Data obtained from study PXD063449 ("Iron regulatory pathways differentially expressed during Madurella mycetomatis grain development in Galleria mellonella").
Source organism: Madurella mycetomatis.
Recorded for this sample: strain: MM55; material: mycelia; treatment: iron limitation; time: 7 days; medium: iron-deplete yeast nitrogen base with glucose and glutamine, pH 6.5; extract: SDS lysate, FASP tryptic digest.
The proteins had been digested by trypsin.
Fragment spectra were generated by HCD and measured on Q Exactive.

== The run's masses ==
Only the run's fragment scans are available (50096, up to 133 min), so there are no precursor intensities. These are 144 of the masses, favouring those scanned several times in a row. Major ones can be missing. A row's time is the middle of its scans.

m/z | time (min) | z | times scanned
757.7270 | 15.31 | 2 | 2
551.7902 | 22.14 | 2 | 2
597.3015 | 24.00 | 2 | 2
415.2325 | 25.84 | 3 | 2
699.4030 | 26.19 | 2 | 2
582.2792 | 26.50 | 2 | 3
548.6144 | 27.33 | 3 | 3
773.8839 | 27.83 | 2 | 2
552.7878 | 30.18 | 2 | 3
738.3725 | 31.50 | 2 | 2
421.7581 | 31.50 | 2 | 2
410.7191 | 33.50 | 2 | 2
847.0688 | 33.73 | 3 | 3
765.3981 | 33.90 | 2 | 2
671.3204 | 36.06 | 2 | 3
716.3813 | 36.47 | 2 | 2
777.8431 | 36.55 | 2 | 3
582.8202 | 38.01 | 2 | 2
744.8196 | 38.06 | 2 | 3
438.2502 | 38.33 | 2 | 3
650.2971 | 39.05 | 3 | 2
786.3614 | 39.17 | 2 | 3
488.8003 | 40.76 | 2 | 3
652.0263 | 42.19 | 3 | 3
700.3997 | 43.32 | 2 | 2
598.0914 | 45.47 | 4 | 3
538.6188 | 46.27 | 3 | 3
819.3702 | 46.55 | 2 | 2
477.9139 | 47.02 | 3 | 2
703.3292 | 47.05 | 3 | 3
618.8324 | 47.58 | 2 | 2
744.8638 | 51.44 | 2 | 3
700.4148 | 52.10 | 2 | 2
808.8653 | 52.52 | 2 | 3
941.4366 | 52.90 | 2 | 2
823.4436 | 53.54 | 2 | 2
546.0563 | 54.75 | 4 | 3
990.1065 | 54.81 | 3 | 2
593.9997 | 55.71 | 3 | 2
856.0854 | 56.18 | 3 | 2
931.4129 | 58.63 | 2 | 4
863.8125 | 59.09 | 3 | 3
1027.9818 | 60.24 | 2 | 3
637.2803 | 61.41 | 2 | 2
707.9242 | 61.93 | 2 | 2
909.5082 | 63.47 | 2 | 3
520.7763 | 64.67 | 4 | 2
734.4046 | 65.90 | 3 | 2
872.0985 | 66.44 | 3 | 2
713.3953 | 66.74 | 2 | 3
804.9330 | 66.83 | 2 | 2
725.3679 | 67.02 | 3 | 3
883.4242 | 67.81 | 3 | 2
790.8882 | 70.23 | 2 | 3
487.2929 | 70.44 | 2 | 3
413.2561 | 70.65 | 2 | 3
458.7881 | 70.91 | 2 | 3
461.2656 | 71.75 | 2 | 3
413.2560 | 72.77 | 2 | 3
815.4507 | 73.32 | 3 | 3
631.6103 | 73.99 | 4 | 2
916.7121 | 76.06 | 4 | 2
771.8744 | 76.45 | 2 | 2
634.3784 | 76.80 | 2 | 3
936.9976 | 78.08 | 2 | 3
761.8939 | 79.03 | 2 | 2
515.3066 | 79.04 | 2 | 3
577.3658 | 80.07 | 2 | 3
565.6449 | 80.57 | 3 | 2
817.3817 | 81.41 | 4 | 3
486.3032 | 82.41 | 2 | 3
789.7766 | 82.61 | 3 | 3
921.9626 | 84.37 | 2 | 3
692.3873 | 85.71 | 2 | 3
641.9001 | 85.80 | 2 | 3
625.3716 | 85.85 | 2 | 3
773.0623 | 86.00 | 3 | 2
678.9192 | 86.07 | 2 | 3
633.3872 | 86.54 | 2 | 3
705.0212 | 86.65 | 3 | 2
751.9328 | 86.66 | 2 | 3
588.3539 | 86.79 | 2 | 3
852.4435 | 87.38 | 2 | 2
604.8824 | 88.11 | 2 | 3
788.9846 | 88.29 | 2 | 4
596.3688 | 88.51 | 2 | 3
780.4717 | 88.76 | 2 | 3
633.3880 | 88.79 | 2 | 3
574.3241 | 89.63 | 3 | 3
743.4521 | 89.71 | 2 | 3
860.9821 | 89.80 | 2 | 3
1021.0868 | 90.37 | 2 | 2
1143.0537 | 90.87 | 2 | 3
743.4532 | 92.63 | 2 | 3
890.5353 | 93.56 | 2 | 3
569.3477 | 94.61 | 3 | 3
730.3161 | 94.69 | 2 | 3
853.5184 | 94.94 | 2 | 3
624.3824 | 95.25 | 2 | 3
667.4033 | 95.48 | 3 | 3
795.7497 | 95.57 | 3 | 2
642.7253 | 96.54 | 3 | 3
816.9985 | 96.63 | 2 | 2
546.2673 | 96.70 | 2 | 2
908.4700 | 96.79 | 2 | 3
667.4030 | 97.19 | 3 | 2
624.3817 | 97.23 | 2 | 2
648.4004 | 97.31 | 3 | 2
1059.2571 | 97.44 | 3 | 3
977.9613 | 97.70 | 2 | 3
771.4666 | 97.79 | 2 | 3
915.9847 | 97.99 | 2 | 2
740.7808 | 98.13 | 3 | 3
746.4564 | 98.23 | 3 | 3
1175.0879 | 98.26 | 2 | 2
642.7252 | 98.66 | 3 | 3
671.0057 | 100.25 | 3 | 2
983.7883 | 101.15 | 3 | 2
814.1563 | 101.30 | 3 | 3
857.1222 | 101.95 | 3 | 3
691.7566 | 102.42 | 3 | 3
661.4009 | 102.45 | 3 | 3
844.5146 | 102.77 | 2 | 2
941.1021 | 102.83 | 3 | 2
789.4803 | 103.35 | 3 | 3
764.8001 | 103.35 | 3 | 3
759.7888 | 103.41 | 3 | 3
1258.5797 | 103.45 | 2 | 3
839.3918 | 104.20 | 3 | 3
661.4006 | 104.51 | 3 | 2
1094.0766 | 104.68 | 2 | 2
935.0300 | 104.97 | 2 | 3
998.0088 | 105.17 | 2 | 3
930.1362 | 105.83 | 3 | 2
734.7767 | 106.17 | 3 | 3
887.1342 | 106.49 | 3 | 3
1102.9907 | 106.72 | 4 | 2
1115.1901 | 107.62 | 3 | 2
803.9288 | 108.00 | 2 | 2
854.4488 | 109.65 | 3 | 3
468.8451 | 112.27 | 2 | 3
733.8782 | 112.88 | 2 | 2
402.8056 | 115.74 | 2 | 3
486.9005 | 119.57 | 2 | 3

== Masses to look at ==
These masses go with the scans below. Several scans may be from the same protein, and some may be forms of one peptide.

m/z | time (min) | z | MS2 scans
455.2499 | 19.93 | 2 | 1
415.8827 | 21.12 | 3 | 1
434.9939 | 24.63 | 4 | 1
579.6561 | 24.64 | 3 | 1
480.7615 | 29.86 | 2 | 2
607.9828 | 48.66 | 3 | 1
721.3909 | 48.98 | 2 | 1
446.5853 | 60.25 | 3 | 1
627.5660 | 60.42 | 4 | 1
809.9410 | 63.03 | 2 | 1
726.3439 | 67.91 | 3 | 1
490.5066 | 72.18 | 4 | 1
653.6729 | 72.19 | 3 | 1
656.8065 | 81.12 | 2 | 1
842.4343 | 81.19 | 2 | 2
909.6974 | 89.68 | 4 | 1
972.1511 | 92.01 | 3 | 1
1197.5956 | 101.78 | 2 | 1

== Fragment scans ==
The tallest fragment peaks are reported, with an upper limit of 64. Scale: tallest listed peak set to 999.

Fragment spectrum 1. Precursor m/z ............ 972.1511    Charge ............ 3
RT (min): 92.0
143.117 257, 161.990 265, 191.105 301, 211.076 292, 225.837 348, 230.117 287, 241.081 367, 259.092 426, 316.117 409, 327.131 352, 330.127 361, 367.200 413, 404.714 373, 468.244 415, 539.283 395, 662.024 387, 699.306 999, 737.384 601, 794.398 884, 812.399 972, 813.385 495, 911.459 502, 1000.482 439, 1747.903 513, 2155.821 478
Ranking: {"TPVLGGPDGPLEEEGLDVDLVIC[Carbamidomethyl]ATGYK": "high"}
Peak assignments:
  699.306 y6
  812.399 y7
  794.398 b9
  737.384 b8
  911.459 y8
  259.092 internal EE
  468.244 y4
  367.200 y3
  539.283 y5
  241.081 internal EE-H2O
  330.127 internal DVD
  327.131 internal GGPD

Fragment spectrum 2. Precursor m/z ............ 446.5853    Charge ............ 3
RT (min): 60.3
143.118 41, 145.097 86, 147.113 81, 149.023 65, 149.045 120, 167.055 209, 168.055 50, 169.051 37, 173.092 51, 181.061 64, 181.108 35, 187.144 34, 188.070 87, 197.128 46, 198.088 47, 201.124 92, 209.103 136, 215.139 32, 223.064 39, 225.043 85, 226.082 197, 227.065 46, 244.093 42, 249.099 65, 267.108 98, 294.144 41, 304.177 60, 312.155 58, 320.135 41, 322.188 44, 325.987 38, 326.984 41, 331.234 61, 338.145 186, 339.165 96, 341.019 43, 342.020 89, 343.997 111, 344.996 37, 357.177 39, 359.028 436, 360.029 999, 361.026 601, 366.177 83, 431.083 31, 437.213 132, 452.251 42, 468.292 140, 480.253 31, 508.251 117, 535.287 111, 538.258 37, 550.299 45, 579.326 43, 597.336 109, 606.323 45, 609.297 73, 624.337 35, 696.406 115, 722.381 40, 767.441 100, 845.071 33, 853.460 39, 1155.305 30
Ranking: {"QDILTAVEHAIK": "very high"}
Peak assignments:
  226.082 b2-H2O
  468.292 y4
  696.406 y6
  597.336 y5
  767.441 y7
  339.165 b3-H2O
  147.113 y1
  331.234 y3
  227.065 b2-NH3
  579.326 y5-H2O
  452.251 b4-H2O
  244.093 b2
  357.177 b3
  624.337 b6-H2O

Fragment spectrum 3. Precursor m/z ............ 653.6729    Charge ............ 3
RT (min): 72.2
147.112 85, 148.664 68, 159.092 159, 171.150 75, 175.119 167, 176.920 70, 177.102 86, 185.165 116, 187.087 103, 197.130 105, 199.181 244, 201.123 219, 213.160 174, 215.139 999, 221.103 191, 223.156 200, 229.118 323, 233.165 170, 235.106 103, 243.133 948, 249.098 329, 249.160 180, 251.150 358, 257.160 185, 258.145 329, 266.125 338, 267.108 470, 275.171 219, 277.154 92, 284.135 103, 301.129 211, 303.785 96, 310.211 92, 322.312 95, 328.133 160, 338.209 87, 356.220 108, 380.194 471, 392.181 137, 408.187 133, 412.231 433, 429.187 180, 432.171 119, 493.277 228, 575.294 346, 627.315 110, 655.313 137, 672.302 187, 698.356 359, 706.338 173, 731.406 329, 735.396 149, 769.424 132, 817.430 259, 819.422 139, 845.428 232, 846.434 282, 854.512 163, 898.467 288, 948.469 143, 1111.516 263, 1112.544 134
Ranking: {"LELIEHLYEIMYHQK": "very high"}
Peak assignments:
  215.139 a2
  243.133 b2
  380.194 internal IEH
  412.231 y3
  575.294 y4
  258.145 y2-NH3
  1111.516 y8
  493.277 internal LIEH
  275.171 y2
  257.160 y2-H2O
  429.187 internal YHQ
  706.338 y5
  735.396 b6
  948.469 y7
  819.422 y6
  432.171 internal MYH
  356.220 b3
  338.209 b3-H2O
  147.112 y1

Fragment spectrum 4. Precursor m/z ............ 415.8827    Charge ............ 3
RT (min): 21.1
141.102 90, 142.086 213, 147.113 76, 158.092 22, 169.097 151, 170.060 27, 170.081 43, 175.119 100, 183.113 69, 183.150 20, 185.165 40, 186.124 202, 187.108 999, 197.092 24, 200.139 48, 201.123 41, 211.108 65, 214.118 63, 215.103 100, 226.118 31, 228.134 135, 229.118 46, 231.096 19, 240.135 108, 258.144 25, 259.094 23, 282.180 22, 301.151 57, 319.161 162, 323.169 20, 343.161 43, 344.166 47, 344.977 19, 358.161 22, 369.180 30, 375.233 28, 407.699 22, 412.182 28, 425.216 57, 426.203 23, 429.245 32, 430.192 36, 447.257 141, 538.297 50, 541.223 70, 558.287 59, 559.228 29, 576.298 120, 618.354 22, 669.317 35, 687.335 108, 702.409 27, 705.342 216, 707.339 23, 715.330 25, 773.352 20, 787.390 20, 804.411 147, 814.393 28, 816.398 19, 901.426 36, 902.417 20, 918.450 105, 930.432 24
Ranking: {"DVINVEEKGDK": "very high"}
Peak assignments:
  187.108 a2
  705.342 y6
  186.124 internal KG
  319.161 y3
  804.411 y7
  447.257 y4
  228.134 internal IN
  576.298 y5
  240.135 internal EK-H2O
  687.335 y6-H2O
  918.450 y8
  215.103 b2
  147.113 y1
  211.108 internal VE-H2O
  214.118 internal NV
  558.287 y5-H2O
  301.151 y3-H2O
  200.139 internal IN-CO
  344.166 y6-H2O(2+)
  229.118 internal VE
  343.161 internal NVE
  201.123 internal VE-CO
  901.426 y8-NH3
  430.192 internal EKGD
  429.245 y4-H2O
  258.144 internal EK
  197.092 b2-H2O
  259.094 internal EE
  358.161 internal VEE
  787.390 y7-NH3
  231.096 internal EE-CO

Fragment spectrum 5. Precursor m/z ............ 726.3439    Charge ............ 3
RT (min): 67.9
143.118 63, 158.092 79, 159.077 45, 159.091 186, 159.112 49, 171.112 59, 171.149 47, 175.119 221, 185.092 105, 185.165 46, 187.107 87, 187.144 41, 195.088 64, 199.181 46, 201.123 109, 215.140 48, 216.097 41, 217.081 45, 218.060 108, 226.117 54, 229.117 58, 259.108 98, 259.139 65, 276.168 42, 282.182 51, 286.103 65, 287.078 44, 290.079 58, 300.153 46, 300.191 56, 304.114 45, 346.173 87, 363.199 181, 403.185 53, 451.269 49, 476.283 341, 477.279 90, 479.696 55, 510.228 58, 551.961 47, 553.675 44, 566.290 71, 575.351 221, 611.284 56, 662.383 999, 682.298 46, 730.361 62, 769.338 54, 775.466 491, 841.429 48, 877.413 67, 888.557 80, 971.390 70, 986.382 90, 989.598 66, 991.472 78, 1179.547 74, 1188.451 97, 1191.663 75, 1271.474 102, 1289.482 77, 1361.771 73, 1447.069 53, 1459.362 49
Ranking: {"GC[Carbamidomethyl]C[Carbamidomethyl]EATHGLSDTLLSVLSTR": "high"}
Peak assignments:
  662.383 y6
  775.466 y7
  476.283 y4
  175.119 y1
  575.351 y5
  363.199 y3
  201.123 internal LS
  218.060 b2
  1271.474 b12-H2O
  1188.451 b11
  986.382 b9
  346.173 y3-NH3
  187.107 internal SV
  888.557 y8
  158.092 y1-NH3
  1289.482 b12
  1191.663 y11
  1361.771 y13
  989.598 y9
  286.103 internal SDT-H2O
  259.139 y2-NH3
  195.088 internal HG
  143.118 internal GL-CO
  171.112 internal GL
  290.079 internal C[Carbamidomethyl]E
  300.191 internal LSV
  282.182 internal LSV-H2O
  159.112 internal SV-CO
  215.140 internal TL
  304.114 internal SDT
  217.081 internal DT
  276.168 y2
  187.144 internal TL-CO

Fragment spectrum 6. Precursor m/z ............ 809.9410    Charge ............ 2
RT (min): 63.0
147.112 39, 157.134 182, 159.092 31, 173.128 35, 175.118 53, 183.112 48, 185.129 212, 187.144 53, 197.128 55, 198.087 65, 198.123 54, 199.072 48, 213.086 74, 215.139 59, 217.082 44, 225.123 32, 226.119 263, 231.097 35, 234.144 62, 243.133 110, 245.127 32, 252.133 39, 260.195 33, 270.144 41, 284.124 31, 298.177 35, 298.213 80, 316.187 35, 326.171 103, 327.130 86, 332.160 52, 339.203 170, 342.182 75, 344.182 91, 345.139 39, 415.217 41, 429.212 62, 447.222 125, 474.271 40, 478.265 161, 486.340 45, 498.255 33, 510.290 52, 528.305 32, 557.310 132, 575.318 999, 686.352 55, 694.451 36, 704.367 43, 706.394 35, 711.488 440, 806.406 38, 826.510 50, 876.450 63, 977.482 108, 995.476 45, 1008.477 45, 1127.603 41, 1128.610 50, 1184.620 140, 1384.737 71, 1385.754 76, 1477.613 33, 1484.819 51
Ranking: {"AILETLTATEPPFSK at M+1": "very high"}
Peak assignments:
  575.318 y5
  185.129 b2
  157.134 a2
  478.265 y4
  557.310 y5-H2O
  243.133 internal LE
  977.482 y9
  326.171 internal LET-H2O
  344.182 internal LET
  298.213 b3
  342.182 internal PPF
  213.086 internal ET-H2O
  1384.737 b13
  876.450 y8
  429.212 internal PPFS
  234.144 y2
  215.139 internal TL
  686.352 y6-H2O
  197.128 internal TL-H2O
  187.144 internal TL-CO
  510.290 b5-H2O
  332.160 internal PFS
  704.367 y6
  147.112 y1
  298.177 internal TLT-H2O
  231.097 internal ET
  316.187 internal TLT
  245.127 internal PF
  528.305 b5
  225.123 internal LE-H2O

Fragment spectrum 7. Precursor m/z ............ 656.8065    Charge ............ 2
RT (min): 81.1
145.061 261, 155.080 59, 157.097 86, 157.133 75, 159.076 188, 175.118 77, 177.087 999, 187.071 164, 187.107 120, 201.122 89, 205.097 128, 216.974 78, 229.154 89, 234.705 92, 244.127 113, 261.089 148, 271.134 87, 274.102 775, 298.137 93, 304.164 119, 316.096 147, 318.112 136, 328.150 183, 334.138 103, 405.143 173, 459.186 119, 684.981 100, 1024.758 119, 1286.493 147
Ranking: {"SGEMVESIFGVSA": "moderate"}
Peak assignments:
  177.087 y2
  274.102 b3
  145.061 b2
  159.076 y2-H2O
  405.143 b4
  187.071 internal GE
  261.089 internal EM
  318.112 internal GEM
  205.097 internal FG
  187.107 internal VS
  304.164 internal FGV
  244.127 internal GVS
  201.122 internal SI
  157.097 internal GV

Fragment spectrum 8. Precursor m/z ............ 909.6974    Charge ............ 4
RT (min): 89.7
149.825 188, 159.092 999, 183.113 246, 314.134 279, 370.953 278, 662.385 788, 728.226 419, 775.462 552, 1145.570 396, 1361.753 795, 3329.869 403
Ranking: {"FSAGTVAPGSGVWLQGC[Carbamidomethyl]C[Carbamidomethyl]EATHGLSDTLLSVLSTR at M+1": "low"}
Peak assignments:
  159.092 immonium W
  1361.753 y13
  662.385 y6
  775.462 y7

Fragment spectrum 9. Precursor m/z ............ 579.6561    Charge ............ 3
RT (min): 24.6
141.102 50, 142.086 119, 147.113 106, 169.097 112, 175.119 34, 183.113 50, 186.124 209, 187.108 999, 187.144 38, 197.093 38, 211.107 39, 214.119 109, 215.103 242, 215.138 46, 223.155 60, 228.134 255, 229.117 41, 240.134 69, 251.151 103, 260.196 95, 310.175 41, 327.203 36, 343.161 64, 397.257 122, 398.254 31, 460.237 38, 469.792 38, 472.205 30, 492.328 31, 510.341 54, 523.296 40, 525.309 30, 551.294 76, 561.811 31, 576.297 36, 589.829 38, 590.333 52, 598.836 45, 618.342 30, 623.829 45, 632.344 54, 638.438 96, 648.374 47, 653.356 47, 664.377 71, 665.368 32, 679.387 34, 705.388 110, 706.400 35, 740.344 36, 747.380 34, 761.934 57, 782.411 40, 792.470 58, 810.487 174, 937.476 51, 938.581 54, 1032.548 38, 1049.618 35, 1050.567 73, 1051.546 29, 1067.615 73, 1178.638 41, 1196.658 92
Against scan 4, the neutral mass is about 491.32 Da heavier. The peaks in common include that scan's b2 and y1. Shifted by that mass: scan 4's y3 to 810.487 (y7 here), y4 to 938.581 (y8 here), y5 to 1067.615 (y9 here), y6 to 1196.658 (y10 here).
Ranking: {"DVINVEEKGDKLHIK": "very high"}
Peak assignments:
  187.108 a2
  228.134 internal IN
  215.103 b2
  186.124 internal KG
  810.487 y7
  397.257 y3
  705.388 y12(2+)
  214.119 internal NV
  147.113 y1
  251.151 internal LH
  638.438 y5
  260.196 y2
  1196.658 y10
  1067.615 y9
  343.161 internal NVE
  223.155 internal LH-CO
  792.470 y7-H2O
  761.934 y13(2+)
  938.581 y8
  510.341 y4
  590.333 y10-NH3(2+)
  648.374 y11(2+)
  598.836 y10(2+)
  229.117 internal VE
  310.175 b3-H2O
  1178.638 y10-H2O
  523.296 b5-H2O
  211.107 internal VE-H2O
  469.792 y8(2+)
  589.829 y10-H2O(2+)
  197.093 b2-H2O
  327.203 internal VIN
  1049.618 y9-H2O
  492.328 y4-H2O
  525.309 y9-H2O(2+)
  472.205 internal NVEE

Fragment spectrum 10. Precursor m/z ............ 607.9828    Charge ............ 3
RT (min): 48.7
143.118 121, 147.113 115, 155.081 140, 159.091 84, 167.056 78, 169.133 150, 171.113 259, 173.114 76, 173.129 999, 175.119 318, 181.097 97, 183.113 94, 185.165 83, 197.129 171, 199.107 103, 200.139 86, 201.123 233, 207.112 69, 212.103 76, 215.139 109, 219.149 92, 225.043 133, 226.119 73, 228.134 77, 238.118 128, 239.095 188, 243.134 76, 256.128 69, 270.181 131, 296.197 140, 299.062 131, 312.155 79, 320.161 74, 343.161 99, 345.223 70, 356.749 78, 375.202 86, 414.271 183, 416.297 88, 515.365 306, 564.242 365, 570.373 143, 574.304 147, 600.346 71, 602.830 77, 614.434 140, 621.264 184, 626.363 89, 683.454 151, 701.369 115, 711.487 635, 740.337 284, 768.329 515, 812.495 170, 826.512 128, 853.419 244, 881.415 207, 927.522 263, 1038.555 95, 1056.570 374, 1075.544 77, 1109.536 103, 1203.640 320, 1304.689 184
Ranking: {"SIYGPTFEDEIRPGLK": "very high"}
Peak assignments:
  173.129 a2
  1056.570 y9
  1203.640 y10
  927.522 y8
  201.123 b2
  1304.689 y11
  414.271 y4
  812.495 y7
  683.454 y6
  570.373 y5
  238.118 internal GPT-H2O
  147.113 y1
  701.369 y12(2+)
  1038.555 y9-H2O
  183.113 b2-H2O
  256.128 internal GPT

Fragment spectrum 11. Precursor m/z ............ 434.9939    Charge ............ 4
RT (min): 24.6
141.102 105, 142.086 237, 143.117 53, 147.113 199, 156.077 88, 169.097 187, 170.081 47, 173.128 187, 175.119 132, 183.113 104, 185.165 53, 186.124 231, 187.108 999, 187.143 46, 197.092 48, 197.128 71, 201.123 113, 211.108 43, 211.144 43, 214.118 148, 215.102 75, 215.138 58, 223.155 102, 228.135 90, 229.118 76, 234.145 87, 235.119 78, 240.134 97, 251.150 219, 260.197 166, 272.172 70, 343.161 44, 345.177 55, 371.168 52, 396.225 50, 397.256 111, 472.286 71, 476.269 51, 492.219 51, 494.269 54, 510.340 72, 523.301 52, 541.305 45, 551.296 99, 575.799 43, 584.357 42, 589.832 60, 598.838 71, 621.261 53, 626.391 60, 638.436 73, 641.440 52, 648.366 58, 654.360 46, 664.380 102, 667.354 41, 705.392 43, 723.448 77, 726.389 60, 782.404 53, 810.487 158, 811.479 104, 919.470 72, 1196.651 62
The same neutral mass as scan 9, in a different charge state and at about the same time. Shared peaks include scan 9's y3, y4, y5, y7, y10, y10(2+), y11(2+) and y12(2+).
Ranking: {"DVINVEEKGDKLHIK": "very high"}
Peak assignments:
  187.108 a2
  147.113 y1
  260.197 y2
  810.487 y7
  397.256 y3
  811.479 y14(2+)
  215.102 b2
  638.436 y5
  510.340 y4
  598.838 y10(2+)
  1196.651 y10
  589.832 y10-H2O(2+)
  648.366 y11(2+)
  197.092 b2-H2O
  541.305 b5
  343.161 internal NVE
  705.392 y12(2+)

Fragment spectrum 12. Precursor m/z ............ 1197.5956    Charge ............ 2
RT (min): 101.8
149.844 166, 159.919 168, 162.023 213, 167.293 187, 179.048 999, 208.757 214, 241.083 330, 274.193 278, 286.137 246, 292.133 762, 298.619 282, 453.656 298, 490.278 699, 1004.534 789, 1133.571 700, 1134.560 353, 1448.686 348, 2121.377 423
Ranking: {"TPVLGGPDGPLEEEGLDVDLVIC[Carbamidomethyl]": "low"}
Peak assignments:
  179.048 y1
  1004.534 b11
  292.133 y2
  1133.571 b12
  1448.686 b15
  286.137 internal GLD

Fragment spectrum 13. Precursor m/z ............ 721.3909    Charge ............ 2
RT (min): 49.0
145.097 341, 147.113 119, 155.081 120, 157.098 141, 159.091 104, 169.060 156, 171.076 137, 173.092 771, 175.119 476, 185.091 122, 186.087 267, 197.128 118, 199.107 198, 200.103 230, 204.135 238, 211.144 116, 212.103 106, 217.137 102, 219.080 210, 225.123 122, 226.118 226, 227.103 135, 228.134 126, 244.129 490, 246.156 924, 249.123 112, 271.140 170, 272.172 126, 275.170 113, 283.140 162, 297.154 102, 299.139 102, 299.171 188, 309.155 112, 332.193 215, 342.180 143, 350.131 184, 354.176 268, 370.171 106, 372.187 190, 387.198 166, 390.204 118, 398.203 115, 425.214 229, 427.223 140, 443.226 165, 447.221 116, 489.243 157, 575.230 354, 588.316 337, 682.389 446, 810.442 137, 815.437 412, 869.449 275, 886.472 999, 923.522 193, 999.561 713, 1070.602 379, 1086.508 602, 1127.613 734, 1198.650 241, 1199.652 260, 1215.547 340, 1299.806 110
Ranking: {"TAAAGAIANIVQDAR": "very high"}
Peak assignments:
  886.472 y8
  246.156 y2
  173.092 b2
  1127.613 y11
  999.561 y9
  244.129 b3
  175.119 y1
  815.437 y7
  1070.602 y10
  145.097 a2
  588.316 y5
  869.449 y8-NH3
  354.176 b5-H2O
  186.087 internal AN
  1199.652 y12+i
  1198.650 y12
  200.103 internal AAG
  425.214 b6-H2O
  226.118 b3-H2O
  372.187 b5
  299.171 internal IAN
  271.140 internal AAAG
  443.226 b6
  489.243 y4
  228.134 internal NI
  155.081 b2-H2O
  297.154 b4-H2O

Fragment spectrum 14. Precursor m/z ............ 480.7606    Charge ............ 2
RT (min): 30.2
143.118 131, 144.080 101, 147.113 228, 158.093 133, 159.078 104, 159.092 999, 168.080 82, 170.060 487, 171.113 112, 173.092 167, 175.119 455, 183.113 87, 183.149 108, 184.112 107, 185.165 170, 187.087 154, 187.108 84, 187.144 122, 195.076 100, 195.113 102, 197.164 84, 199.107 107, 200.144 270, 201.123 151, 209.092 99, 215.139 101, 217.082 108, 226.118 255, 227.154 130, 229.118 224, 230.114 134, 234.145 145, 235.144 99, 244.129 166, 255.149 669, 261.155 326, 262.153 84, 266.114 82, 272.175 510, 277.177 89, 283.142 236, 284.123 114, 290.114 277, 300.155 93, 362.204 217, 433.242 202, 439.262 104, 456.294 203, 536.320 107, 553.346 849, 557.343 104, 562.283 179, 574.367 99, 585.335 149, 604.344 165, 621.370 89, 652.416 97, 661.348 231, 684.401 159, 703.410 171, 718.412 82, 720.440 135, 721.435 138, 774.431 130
Ranking: {"WLVEATNK": "very high"}
Peak assignments:
  159.092 immonium W
  272.175 a2
  261.155 y2
  661.348 y6
  147.113 y1
  362.204 y3
  433.242 y4
  562.283 y5
  244.129 y2-NH3
  774.431 y7
  300.155 internal VEA

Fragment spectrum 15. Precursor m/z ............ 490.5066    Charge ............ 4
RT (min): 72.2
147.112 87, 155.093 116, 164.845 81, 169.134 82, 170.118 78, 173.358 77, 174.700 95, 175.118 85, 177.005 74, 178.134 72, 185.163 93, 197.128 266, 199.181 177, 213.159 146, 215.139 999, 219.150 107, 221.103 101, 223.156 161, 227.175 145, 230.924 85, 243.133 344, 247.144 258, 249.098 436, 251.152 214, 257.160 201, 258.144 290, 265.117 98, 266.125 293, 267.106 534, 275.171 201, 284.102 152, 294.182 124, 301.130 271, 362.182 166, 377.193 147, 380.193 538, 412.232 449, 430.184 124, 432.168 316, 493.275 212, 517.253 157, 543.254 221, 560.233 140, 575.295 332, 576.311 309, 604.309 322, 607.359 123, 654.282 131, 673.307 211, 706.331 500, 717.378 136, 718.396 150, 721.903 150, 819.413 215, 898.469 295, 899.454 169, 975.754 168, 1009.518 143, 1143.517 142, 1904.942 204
Same neutral mass as scan 3, in a different charge state and at about the same time. Shared peaks include scan 3's b2, y1, y2, y3, y4, y5 and y6.
Ranking: {"LELIEHLYEIMYHQK": "very high"}
Peak assignments:
  215.139 a2
  380.193 internal IEH
  706.331 y5
  412.232 y3
  243.133 b2
  575.295 y4
  432.168 internal MYH
  258.144 y2-NH3
  543.254 internal EHLY
  819.413 y6
  493.275 internal LIEH
  257.160 y2-H2O
  275.171 y2
  362.182 internal IEH-H2O
  147.112 y1

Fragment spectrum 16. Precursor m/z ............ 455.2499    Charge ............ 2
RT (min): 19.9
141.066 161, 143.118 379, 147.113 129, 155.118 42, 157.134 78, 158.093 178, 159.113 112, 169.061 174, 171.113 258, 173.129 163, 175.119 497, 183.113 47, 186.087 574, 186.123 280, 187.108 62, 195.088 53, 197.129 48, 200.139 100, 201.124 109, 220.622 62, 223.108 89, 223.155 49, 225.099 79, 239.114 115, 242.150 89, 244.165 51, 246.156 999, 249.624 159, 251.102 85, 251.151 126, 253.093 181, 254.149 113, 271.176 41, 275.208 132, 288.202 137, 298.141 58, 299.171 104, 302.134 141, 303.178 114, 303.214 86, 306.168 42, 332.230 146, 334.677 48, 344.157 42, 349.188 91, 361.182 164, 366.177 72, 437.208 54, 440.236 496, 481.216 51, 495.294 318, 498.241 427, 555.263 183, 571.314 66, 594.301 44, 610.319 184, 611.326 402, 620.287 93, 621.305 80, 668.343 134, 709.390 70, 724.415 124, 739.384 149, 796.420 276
Ranking: {"ANLLHDAR": "high"}
Peak assignments:
  246.156 y2
  186.087 b2
  175.119 y1
  498.241 y4
  611.326 y5
  158.093 a2
  169.061 b2-NH3
  361.182 y3
  249.624 y4(2+)
  724.415 y6
  299.171 b3
  366.177 internal LHD
  481.216 y4-NH3
  594.301 y5-NH3
  306.168 y5(2+)
  344.157 y3-NH3
  271.176 a3

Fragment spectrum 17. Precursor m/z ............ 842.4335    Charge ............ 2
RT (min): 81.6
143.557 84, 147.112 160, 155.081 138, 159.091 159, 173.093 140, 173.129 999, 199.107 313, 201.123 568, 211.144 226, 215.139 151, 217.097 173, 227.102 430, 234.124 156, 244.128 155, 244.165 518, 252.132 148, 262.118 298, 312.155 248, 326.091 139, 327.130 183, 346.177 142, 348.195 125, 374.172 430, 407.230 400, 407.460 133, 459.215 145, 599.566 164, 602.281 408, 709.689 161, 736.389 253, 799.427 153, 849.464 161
Ranking: {"SIFNPEFIDTLYPK": "very high"}
Peak assignments:
  173.129 a2
  201.123 b2
  244.165 y2
  374.172 internal PEF
  602.281 internal PEFID
  407.230 y3
  736.389 y6
  849.464 y7
  147.112 y1
  348.195 b3

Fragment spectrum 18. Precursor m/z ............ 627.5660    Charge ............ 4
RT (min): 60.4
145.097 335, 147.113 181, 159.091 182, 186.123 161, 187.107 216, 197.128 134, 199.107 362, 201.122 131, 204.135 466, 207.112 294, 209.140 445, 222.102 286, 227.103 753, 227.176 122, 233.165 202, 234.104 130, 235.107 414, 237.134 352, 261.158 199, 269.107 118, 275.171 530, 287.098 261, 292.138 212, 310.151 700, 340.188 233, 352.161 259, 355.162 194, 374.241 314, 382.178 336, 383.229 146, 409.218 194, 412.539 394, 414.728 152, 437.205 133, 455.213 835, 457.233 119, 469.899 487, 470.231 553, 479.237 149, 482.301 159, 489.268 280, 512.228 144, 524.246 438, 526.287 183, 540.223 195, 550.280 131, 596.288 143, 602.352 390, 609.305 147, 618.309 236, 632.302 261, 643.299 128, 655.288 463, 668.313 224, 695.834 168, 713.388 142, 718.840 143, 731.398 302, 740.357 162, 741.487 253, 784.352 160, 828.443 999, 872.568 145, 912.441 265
Ranking: {"TAHVDMLKDTWHMLPEIDVAGK": "very high"}
Peak assignments:
  828.443 y8
  455.213 internal PEID
  310.151 b3
  275.171 y3
  204.135 y2
  655.288 b6
  524.246 b5
  602.352 y6
  145.097 a2
  374.241 y4
  731.398 y7
  489.268 y5
  352.161 internal HVD
  340.188 internal LPE
  187.107 y2-NH3
  292.138 b3-H2O
  540.223 internal DTWH
  409.218 b4
  159.091 immonium W
  147.113 y1
  186.123 y2-H2O
  414.728 y8(2+)
  479.237 b12(3+)
  713.388 y7-H2O
  550.280 y19(4+)
  457.233 internal EIDV

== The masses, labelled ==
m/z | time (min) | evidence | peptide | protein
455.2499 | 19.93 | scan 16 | ANLLHDAR | L-ornithine N(5)-monooxygenase [NAD(P)H] (A0A175WGD7)
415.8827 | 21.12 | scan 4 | DVINVEEKGDK | L-ornithine N(5)-monooxygenase [NAD(P)H] (A0A175WGD7)
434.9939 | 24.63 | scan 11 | DVINVEEKGDKLHIK | L-ornithine N(5)-monooxygenase [NAD(P)H] (A0A175WGD7)
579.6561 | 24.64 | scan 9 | DVINVEEKGDKLHIK | L-ornithine N(5)-monooxygenase [NAD(P)H] (A0A175WGD7)
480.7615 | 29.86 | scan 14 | WLVEATNK | L-ornithine N(5)-monooxygenase [NAD(P)H] (A0A175WGD7)
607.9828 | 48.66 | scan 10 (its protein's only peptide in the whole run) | SIYGPTFEDEIRPGLK | Peptidyl-prolyl cis-trans isomerase (A0A175WG24) (rests on one peptide)
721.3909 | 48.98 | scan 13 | TAAAGAIANIVQDAR | Synchronized import protein 1 (A0A175VNL7)
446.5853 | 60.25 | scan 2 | QDILTAVEHAIK | Synchronized import protein 1 (A0A175VNL7)
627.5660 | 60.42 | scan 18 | TAHVDMLKDTWHMLPEIDVAGK | L-ornithine N(5)-monooxygenase [NAD(P)H] (A0A175WGD7)
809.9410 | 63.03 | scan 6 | AILETLTATEPPFSK at M+1 | Synchronized import protein 1 (A0A175VNL7)
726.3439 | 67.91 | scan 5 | GC[Carbamidomethyl]C[Carbamidomethyl]EATHGLSDTLLSVLSTR | L-ornithine N(5)-monooxygenase [NAD(P)H] (A0A175WGD7)
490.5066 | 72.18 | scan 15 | LELIEHLYEIMYHQK | L-ornithine N(5)-monooxygenase [NAD(P)H] (A0A175WGD7)
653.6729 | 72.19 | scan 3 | LELIEHLYEIMYHQK | L-ornithine N(5)-monooxygenase [NAD(P)H] (A0A175WGD7)
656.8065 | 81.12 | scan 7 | SGEMVESIFGVSA (uncertain) | L-ornithine N(5)-monooxygenase [NAD(P)H] (A0A175WGD7), if the peptide is right
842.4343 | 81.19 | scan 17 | SIFNPEFIDTLYPK | L-ornithine N(5)-monooxygenase [NAD(P)H] (A0A175WGD7)
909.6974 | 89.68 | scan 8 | FSAGTVAPGSGVWLQGC[Carbamidomethyl]C[Carbamidomethyl]EATHGLSDTLLSVLSTR at M+1 (uncertain) | L-ornithine N(5)-monooxygenase [NAD(P)H] (A0A175WGD7), if the peptide is right
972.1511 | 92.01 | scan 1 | TPVLGGPDGPLEEEGLDVDLVIC[Carbamidomethyl]ATGYK | L-ornithine N(5)-monooxygenase [NAD(P)H] (A0A175WGD7)
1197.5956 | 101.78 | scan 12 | TPVLGGPDGPLEEEGLDVDLVIC[Carbamidomethyl] (uncertain) | L-ornithine N(5)-monooxygenase [NAD(P)H] (A0A175WGD7), if the peptide is right

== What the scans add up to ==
- Scans 1, 3, 4, 5, 9, 11, 14, 15, 16, 17 and 18: 9 peptides of L-ornithine N(5)-monooxygenase [NAD(P)H] (MMYC01_200892, A0A175WGD7). These scans cover residues 300-313, 319-326, 335-349, 368-382, 386-413, 415-436, 446-453 and 488-507 of its 520 residues. Scans 7, 8 and 12 may belong here too.
- Scans 2, 6 and 13: 3 peptides of Synchronized import protein 1 (MMYC01_209985, A0A175VNL7). These scans cover residues 53-67 and 119-145 of its 673 residues.